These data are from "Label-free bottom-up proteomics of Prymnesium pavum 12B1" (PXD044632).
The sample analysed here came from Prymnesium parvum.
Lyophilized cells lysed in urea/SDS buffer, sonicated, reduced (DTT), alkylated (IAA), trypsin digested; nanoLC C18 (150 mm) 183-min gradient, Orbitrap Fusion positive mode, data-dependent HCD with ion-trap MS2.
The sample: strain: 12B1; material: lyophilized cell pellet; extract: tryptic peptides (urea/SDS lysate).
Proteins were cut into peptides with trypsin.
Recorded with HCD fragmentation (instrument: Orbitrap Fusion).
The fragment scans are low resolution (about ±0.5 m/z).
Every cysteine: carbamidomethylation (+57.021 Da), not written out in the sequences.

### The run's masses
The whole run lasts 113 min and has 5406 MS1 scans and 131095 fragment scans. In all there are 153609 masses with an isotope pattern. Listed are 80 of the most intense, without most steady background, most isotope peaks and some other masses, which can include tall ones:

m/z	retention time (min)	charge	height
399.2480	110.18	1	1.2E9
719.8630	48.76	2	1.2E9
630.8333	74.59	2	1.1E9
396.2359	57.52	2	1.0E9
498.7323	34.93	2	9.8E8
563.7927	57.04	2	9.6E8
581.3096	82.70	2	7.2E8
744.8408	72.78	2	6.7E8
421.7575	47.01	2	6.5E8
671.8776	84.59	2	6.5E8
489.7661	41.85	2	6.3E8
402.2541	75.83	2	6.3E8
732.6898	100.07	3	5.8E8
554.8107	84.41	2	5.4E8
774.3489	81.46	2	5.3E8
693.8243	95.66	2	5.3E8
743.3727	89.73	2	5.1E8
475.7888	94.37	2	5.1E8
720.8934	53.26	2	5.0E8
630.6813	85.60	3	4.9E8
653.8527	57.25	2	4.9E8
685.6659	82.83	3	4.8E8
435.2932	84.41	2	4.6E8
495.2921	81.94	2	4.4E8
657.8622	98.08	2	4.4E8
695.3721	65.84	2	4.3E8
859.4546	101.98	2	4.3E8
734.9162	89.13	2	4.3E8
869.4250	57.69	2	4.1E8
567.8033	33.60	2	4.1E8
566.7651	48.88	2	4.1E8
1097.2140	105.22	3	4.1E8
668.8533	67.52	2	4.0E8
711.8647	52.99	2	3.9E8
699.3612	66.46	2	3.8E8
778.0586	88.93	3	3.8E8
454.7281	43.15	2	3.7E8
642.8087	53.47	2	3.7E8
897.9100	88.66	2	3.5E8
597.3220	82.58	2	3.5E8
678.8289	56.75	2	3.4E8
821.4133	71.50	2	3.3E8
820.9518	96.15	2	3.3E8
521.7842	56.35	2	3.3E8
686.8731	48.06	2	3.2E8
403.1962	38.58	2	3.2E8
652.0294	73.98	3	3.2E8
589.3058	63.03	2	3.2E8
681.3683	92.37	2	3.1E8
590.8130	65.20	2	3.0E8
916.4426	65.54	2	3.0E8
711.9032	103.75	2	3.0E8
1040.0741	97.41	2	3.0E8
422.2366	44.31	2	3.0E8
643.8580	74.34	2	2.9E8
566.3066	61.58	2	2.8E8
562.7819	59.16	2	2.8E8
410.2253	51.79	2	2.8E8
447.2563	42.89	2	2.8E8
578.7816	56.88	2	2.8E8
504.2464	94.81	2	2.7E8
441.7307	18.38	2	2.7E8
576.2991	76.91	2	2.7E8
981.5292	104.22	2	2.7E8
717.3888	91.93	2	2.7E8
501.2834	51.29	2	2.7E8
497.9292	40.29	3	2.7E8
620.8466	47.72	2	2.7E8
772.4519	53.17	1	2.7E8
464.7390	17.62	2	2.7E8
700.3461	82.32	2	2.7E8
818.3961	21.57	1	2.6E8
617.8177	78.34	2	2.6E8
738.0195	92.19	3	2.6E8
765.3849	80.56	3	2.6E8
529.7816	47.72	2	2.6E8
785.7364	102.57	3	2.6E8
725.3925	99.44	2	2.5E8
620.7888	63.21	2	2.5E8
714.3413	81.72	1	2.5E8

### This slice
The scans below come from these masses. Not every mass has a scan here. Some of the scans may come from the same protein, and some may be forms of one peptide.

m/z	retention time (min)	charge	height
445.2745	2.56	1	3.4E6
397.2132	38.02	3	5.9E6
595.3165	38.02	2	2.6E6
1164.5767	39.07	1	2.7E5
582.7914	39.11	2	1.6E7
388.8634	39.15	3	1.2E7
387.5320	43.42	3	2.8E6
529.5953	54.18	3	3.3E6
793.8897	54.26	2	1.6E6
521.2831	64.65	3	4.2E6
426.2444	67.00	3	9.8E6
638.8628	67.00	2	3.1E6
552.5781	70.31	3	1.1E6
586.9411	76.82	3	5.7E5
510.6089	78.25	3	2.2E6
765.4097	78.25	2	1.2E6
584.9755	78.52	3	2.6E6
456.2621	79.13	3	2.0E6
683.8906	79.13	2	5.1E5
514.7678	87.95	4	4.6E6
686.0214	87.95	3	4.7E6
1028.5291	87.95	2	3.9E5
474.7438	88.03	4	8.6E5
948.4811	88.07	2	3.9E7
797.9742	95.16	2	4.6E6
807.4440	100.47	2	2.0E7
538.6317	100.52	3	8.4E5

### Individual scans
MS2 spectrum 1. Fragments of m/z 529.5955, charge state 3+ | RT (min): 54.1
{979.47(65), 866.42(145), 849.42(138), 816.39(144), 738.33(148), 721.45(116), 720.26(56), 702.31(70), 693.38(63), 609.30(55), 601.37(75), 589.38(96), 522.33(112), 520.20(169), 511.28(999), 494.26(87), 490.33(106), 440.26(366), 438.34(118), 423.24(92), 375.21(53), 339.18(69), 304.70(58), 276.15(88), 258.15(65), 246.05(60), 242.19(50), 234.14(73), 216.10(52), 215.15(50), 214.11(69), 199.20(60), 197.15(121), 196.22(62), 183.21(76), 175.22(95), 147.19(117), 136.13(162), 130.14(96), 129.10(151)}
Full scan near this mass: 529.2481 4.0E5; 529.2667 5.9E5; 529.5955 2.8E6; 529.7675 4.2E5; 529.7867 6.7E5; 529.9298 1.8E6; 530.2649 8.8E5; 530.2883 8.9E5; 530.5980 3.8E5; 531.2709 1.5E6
Best candidate: RAPDAPLQEDAFEK
Assignment confidence: almost certain
Peak identities: 511.28 [b5], 440.26 [b4], 129.10 [a1 or y1-H2O], 738.33 [y6], 866.42 [y7], 849.42 [b8 or y7-NH3], 147.19 [y1], 721.45 [b7], 423.24 [y3], 276.15 [y2], 494.26 [y4], 258.15 [y2-H2O], 979.47 [y8], 304.70 [b6++], 720.26 [y6-H2O], 609.30 [y5]

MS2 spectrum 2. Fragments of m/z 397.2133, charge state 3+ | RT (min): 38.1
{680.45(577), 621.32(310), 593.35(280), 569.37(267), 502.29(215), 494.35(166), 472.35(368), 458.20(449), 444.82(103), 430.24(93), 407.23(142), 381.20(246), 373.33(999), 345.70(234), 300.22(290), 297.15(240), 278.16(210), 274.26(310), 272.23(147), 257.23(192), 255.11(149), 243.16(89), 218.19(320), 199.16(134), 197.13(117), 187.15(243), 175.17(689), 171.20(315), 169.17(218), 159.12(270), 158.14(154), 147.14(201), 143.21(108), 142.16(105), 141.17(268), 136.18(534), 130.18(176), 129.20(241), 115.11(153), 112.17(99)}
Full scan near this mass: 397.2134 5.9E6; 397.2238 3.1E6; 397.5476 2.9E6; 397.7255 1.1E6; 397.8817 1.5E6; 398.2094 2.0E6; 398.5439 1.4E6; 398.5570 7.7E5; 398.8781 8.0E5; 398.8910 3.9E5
Best candidate: GEDRYPVVVR
Assignment confidence: almost certain
Peak identities: 373.33 [y3], 175.17 [y1], 136.18 [immonium Y], 458.20 [b4], 472.35 [y4], 621.32 [b5], 274.26 [y2], 159.12 [a2], 569.37 [y5], 187.15 [b2], 169.17 [b2-H2O], 502.29 [y8++], 257.23 [y2-NH3], 158.14 [y1-NH3], 444.82 [y7++], 430.24 [a4]

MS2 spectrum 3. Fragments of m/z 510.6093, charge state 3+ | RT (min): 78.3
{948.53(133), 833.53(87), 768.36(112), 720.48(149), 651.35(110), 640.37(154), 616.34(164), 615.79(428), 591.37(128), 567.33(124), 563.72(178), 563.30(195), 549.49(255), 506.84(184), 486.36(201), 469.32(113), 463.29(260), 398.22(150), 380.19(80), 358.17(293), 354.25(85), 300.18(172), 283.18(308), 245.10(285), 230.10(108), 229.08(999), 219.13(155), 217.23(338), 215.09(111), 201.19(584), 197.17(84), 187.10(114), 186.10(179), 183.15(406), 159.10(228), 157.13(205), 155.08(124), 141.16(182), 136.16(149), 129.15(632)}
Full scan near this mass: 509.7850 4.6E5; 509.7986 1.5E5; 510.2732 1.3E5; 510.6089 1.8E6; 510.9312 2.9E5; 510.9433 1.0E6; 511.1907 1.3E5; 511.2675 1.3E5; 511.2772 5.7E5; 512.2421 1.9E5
Best candidate: LDAPGKDLEKPFLS
Assignment confidence: almost certain
Peak identities: 229.08 [b2], 201.19 [a2], 615.79 [y11++], 463.29 [y4], 300.18 [b3], 219.13 [y2], 720.48 [y6], 948.53 [y8], 591.37 [y5], 567.33 [y10++], 651.35 [y12++], 833.53 [y7], 380.19 [b4-NH3]

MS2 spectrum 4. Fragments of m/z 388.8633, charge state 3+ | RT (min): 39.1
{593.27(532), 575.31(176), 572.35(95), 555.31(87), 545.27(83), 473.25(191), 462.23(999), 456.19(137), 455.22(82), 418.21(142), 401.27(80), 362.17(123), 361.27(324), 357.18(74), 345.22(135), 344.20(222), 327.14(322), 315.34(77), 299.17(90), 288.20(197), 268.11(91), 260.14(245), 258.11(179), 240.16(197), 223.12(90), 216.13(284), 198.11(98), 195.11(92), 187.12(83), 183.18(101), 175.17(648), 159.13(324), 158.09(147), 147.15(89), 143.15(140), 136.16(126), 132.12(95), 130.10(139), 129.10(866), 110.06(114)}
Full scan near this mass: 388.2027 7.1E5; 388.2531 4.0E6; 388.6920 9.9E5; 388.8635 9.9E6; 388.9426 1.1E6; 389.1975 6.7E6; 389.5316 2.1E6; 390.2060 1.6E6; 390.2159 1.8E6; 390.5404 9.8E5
Best candidate: SKEQVMTWR
Assignment confidence: almost certain
Peak identities: 462.23 [y3], 175.17 [y1], 593.27 [y4], 159.13 [immonium W], 361.27 [y2], 327.14 [b3-H2O], 216.13 [b2], 344.20 [y2-NH3], 473.25 [b4], 158.09 [y1-NH3], 198.11 [b2-H2O], 572.35 [b5], 455.22 [b4-H2O]

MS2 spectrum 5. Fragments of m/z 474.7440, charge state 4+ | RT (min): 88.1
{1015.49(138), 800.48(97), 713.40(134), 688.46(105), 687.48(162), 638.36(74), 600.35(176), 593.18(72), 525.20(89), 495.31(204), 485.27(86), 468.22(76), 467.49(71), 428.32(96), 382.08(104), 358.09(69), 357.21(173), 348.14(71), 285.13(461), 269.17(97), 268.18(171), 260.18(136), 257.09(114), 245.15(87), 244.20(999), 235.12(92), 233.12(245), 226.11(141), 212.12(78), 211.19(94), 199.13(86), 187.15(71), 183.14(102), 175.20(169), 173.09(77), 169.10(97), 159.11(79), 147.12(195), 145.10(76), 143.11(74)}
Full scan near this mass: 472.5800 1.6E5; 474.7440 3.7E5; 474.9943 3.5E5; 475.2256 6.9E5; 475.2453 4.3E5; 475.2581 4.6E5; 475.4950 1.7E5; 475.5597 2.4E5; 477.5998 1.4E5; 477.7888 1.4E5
Best candidate: FHPLFSGDGGPAIDQIPK
Assignment confidence: almost certain
Peak identities: 244.20 [y2], 285.13 [b2], 495.31 [b4], 147.12 [y1], 600.35 [y5], 357.21 [y3], 226.11 [y2-H2O], 1015.49 [b10], 713.40 [y6], 257.09 [a2], 382.08 [b3], 485.27 [y4], 468.22 [y4-NH3], 143.11 [b2++]

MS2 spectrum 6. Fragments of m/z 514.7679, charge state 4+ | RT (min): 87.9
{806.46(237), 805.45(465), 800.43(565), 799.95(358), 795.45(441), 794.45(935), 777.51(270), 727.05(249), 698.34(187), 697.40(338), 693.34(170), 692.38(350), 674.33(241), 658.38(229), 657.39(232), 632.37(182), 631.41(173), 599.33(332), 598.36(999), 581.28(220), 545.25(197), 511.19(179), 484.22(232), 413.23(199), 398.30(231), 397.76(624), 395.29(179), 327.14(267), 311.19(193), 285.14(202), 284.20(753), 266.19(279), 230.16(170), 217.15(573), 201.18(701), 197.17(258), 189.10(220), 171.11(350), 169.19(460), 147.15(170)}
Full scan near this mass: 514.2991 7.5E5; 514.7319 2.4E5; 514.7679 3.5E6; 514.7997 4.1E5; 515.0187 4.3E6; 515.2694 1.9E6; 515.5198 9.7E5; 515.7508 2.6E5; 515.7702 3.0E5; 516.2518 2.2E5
Best candidate: GATDIFGRPFSLPVNAEHK
Assignment confidence: almost certain
Peak identities: 598.36 [y5], 794.45 [y7], 284.20 [y2], 397.76 [y7++], 795.45 [y7 isotope], 799.95 [y14++], 697.40 [y6], 599.33 [y5 isotope], 266.19 [y2-H2O], 327.14 [b4-H2O], 484.22 [y4], 581.28 [y5-NH3], 413.23 [y3], 698.34 [y6 isotope], 395.29 [y3-H2O], 147.15 [y1], 230.16 [b3]

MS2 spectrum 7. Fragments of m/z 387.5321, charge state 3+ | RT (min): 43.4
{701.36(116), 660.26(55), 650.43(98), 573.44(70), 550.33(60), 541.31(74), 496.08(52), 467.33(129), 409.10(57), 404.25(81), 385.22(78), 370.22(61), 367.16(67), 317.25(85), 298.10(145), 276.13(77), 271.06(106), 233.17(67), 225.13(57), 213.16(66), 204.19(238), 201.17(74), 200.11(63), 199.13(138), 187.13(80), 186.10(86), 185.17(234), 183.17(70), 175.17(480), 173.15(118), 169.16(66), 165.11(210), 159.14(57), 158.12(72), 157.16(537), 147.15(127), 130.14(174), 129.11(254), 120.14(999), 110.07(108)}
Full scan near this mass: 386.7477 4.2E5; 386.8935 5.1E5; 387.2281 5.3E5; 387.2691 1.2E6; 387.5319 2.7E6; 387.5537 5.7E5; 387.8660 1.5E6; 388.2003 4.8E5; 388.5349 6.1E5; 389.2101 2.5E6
Best candidate: ALFQCHSIGK
Assignment confidence: almost certain
Peak identities: 120.14 [immonium F], 157.16 [a2], 175.17 [y5-H2O+++], 129.11 [y1-H2O], 204.19 [y2], 185.17 [b2], 147.15 [y1], 701.36 [y6], 110.07 [immonium H], 271.06 [y5++], 317.25 [y3], 404.25 [y4], 541.31 [y5], 370.22 [b6-H2O++]

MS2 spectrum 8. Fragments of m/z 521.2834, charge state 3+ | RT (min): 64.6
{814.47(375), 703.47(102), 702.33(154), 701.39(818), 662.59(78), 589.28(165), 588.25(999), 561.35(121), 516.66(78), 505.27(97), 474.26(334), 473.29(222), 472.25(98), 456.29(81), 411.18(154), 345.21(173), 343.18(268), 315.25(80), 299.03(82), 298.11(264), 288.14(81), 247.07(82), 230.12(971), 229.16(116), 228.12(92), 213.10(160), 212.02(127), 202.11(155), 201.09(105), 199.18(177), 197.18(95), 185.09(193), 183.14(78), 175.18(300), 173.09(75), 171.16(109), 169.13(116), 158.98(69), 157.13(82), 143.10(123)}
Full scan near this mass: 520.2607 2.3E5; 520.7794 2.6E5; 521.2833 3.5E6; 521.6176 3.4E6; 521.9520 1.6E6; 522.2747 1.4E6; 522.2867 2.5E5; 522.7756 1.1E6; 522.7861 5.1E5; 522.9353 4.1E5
Best candidate: no confident match

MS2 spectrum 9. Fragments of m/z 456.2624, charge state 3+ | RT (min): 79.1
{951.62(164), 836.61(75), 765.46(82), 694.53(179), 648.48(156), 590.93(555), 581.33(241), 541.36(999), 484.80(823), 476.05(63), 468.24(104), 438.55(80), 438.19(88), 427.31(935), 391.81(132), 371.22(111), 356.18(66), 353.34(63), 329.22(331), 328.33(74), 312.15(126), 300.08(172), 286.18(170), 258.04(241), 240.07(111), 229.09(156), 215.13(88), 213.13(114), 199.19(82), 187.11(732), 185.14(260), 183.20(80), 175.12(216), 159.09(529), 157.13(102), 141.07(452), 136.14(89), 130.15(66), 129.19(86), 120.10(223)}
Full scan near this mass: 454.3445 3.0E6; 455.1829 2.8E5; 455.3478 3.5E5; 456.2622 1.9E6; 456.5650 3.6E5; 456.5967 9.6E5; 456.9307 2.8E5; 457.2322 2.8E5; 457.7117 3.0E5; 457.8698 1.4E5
Best candidate: ADVLDAALLRPGR
Assignment confidence: almost certain
Peak identities: 541.36 [y10++], 427.31 [y8++], 484.80 [y9++], 187.11 [b2], 590.93 [y11++], 159.09 [a2], 329.22 [y3], 581.33 [y5-NH3], 175.12 [y1], 286.18 [b3], 648.48 [y12++], 391.81 [y7++], 312.15 [y3-NH3], 371.22 [a4], 468.24 [y4-NH3], 157.13 [y1-H2O], 215.13 [y2-NH3], 765.46 [y7-NH3], 836.61 [y8-NH3], 356.18 [y6++], 476.05 [y9-H2O++]

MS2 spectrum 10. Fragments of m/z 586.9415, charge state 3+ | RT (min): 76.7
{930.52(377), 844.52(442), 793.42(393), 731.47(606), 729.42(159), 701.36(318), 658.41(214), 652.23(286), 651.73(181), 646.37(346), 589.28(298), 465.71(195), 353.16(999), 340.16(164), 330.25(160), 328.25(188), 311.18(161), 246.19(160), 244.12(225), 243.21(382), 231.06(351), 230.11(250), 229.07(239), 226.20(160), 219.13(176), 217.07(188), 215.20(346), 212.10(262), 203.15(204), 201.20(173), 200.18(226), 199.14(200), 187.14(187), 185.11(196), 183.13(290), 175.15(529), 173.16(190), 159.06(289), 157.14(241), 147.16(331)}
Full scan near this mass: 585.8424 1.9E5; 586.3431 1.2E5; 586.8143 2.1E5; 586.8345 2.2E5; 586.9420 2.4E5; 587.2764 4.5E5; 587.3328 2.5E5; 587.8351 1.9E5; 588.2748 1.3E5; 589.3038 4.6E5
Best candidate: GATQVGWEHFDAAVDR
Assignment confidence: almost certain
Peak identities: 175.15 [y1], 793.42 [y7], 930.52 [y8], 646.37 [y6], 701.36 [y12++], 159.06 [immonium W], 652.23 [y11++], 212.10 [b3-H2O], 230.11 [b3], 157.14 [y1-H2O], 465.71 [y8++], 340.16 [b4-H2O], 311.18 [y8+++], 330.25 [a4]

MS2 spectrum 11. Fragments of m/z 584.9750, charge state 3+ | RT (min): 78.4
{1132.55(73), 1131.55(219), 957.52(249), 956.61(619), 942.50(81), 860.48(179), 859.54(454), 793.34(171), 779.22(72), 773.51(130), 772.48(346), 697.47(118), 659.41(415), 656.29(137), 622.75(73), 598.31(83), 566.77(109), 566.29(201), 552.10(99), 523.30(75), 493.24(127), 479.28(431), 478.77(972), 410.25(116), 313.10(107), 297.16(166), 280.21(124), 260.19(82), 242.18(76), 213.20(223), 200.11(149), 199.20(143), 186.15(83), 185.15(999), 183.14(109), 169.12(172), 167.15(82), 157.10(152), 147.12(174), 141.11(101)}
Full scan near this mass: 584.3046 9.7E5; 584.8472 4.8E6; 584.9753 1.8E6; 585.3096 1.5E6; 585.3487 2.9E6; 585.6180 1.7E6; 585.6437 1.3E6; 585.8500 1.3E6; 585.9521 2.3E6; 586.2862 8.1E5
Best candidate: VPAQLLPLQHYACSR
Assignment confidence: highly likely
Peak identities: 1131.55 [y9], 566.29 [y9++], 169.12 [a2], 793.34 [y6], 157.10 [y1-H2O], 656.29 [y5], 493.24 [y4], 552.10 [y14+++], 942.50 [b9-H2O], 622.75 [y10++], 1132.55 [y9 isotope], 779.22 [y13++]

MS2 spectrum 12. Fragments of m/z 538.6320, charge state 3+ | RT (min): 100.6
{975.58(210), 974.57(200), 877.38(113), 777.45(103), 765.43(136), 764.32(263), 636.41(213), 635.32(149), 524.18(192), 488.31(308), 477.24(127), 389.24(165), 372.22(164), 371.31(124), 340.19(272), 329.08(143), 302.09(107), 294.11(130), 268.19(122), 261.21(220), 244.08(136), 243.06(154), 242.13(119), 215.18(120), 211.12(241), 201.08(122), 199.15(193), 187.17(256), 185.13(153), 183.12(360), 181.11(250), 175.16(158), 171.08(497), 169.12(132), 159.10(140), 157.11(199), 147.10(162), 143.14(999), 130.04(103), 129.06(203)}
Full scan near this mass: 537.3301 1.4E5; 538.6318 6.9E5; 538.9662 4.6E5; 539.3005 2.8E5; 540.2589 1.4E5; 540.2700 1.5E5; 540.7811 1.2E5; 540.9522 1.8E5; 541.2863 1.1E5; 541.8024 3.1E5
Best candidate: GLASPTLPLEFVQNK
Assignment confidence: almost certain
Peak identities: 143.14 [a2], 171.08 [b2], 488.31 [y4], 764.32 [y6], 261.21 [y2], 129.06 [y1-H2O], 974.57 [y8], 389.24 [y3], 372.22 [y3-NH3], 147.10 [y1], 635.32 [y5], 329.08 [b4], 765.43 [y6 isotope], 242.13 [b3], 877.38 [y7]

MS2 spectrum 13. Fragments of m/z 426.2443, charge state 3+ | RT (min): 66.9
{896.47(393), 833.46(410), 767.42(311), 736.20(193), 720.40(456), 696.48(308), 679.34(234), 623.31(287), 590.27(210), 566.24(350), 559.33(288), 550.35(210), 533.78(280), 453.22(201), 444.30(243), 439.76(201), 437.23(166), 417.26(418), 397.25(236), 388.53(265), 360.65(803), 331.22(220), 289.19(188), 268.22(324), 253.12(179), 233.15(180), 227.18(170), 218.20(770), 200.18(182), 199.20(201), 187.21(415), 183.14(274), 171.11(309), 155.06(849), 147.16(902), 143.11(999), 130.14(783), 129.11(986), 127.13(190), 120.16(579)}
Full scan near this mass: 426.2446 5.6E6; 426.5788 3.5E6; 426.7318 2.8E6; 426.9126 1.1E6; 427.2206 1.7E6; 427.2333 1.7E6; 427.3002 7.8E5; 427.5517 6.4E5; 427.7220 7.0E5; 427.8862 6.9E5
Best candidate: LPGIEAHDLIAK
Assignment confidence: almost certain
Peak identities: 129.11 [y1-H2O], 147.16 [y1], 218.20 [y2], 417.26 [b8++], 833.46 [b8], 896.47 [y8], 566.24 [b11++], 268.22 [b3], 767.42 [y7], 696.48 [y6], 559.33 [y5], 533.78 [y10++], 183.14 [a2], 444.30 [y4], 331.22 [y3], 439.76 [y8-H2O++], 233.15 [y6+++]

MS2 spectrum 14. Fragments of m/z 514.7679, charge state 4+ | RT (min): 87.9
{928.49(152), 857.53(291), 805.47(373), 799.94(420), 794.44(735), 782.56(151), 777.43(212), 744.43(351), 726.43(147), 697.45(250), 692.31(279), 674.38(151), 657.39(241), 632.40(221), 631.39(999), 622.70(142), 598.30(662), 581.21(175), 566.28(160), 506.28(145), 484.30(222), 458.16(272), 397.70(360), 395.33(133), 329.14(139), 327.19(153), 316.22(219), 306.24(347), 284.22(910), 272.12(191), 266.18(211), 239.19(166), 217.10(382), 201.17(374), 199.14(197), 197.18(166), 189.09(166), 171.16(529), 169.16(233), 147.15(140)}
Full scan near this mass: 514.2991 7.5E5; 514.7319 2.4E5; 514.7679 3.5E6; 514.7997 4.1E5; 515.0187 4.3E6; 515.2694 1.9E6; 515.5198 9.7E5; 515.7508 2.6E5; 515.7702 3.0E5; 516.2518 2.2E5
Same precursor as scan 6 and at about the same time. Shared peaks include scan 6's y1, y2, y4, y5, y6, y7, y7++ and y14++.
Best candidate: GATDIFGRPFSLPVNAEHK
Assignment confidence: highly likely
Peak identities: 284.22 [y2], 794.44 [y7], 598.30 [y5], 799.94 [y14++], 397.70 [y7++], 458.16 [b5 or b9++], 697.45 [y6], 484.30 [y4], 777.43 [y7-NH3], 266.18 [y2-H2O], 581.21 [y5-NH3], 566.28 [b11-H2O++], 327.19 [b4-H2O], 726.43 [y13++], 147.15 [y1], 395.33 [y3-H2O]

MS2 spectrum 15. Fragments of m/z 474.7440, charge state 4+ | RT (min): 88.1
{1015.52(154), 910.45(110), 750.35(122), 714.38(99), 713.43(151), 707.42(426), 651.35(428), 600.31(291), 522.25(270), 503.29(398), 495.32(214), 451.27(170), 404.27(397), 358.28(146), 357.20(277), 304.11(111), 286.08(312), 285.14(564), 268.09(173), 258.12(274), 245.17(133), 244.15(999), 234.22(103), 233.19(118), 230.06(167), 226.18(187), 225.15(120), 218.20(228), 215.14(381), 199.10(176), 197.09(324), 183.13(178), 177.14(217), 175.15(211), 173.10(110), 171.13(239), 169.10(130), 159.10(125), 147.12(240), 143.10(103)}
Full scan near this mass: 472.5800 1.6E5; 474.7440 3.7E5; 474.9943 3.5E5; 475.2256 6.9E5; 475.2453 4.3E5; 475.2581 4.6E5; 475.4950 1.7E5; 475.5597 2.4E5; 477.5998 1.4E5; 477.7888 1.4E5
The same precursor as scan 5 and at about the same time. Recurring here: that scan's b2++, b4, b10, y1, y2, y3, y5 and y6.
Best candidate: FHPLFSGDGGPAIDQIPK
Assignment confidence: almost certain
Peak identities: 244.15 [y2], 285.14 [b2], 600.31 [y5], 357.20 [y3], 147.12 [y1], 495.32 [b4], 226.18 [y2-H2O], 451.27 [b8++], 1015.52 [b10], 713.43 [y6], 143.10 [b2++]

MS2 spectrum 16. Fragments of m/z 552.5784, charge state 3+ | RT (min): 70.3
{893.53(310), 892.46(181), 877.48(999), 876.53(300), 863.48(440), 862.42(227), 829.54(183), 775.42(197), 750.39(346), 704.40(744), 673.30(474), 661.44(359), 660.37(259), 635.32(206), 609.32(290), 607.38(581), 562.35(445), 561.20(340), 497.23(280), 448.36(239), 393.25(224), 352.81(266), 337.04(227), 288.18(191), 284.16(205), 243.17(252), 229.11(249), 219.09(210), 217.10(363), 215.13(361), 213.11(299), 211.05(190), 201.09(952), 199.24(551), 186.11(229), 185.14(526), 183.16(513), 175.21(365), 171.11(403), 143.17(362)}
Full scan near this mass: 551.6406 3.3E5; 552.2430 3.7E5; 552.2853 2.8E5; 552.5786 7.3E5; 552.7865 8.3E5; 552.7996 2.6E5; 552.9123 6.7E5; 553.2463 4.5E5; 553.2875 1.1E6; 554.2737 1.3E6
Best candidate: unknown

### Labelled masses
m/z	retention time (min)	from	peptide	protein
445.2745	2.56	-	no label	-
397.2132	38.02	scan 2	GEDRYPVVVR	Photosystem I reaction center subunit IV (A0AB34IG27)
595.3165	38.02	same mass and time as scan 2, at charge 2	GEDRYPVVVR	Photosystem I reaction center subunit IV (A0AB34IG27)
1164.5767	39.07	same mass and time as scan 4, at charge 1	SKEQVMTWR	Uncharacterized protein (A0AB34IYP7)
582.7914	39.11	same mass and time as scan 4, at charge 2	SKEQVMTWR	Uncharacterized protein (A0AB34IYP7)
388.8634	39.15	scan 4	SKEQVMTWR	Uncharacterized protein (A0AB34IYP7)
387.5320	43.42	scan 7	ALFQCHSIGK	EamA domain-containing protein (A0AB34IEM2)
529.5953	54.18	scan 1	RAPDAPLQEDAFEK	Protochlorophyllide reductase (A0AB34K4W9)
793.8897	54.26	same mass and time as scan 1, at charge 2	RAPDAPLQEDAFEK	Protochlorophyllide reductase (A0AB34K4W9)
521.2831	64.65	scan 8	no label	-
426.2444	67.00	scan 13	LPGIEAHDLIAK	EamA domain-containing protein (A0AB34IEM2)
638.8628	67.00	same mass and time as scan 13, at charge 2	LPGIEAHDLIAK	EamA domain-containing protein (A0AB34IEM2)
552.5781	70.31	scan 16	no label	-
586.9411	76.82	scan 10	GATQVGWEHFDAAVDR	AAA+ ATPase domain-containing protein (A0AB34JW07)
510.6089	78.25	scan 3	LDAPGKDLEKPFLS	EamA domain-containing protein (A0AB34IEM2)
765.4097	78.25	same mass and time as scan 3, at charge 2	LDAPGKDLEKPFLS	EamA domain-containing protein (A0AB34IEM2)
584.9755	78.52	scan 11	VPAQLLPLQHYACSR	enoyl-[acyl-carrier-protein] reductase (A0AB34JLX0)
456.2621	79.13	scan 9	ADVLDAALLRPGR	AAA+ ATPase domain-containing protein (A0AB34JW07)
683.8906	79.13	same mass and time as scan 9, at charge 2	ADVLDAALLRPGR	AAA+ ATPase domain-containing protein (A0AB34JW07)
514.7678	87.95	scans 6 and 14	GATDIFGRPFSLPVNAEHK	Nitrate/nitrite transporter (A0AB34JQH5)
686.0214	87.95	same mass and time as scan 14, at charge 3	GATDIFGRPFSLPVNAEHK	Nitrate/nitrite transporter (A0AB34JQH5)
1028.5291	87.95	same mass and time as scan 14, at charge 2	GATDIFGRPFSLPVNAEHK	Nitrate/nitrite transporter (A0AB34JQH5)
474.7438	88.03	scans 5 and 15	FHPLFSGDGGPAIDQIPK	Uncharacterized protein (A0AB34IYP7)
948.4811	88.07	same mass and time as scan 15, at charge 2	FHPLFSGDGGPAIDQIPK	Uncharacterized protein (A0AB34IYP7)
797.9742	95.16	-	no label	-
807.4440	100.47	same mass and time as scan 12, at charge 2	GLASPTLPLEFVQNK	UTP--glucose-1-phosphate uridylyltransferase (A0AB34IXM8)
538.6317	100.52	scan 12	GLASPTLPLEFVQNK	UTP--glucose-1-phosphate uridylyltransferase (A0AB34IXM8)

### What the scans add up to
- Scans 3, 7 and 13: 3 peptides of EamA domain-containing protein (AB1Y20_014532, A0AB34IEM2). These scans cover residues 34-43, 368-379 and 417-430 of its 430 residues.
- Scans 4, 5 and 15: 2 peptides of Uncharacterized protein (AB1Y20_004864, A0AB34IYP7). These scans cover residues 65-73 and 96-113 of its 216 residues.
- Scans 9 and 10: 2 peptides of AAA+ ATPase domain-containing protein (AB1Y20_020732, A0AB34JW07). These scans cover residues 428-440 and 506-521 of its 740 residues.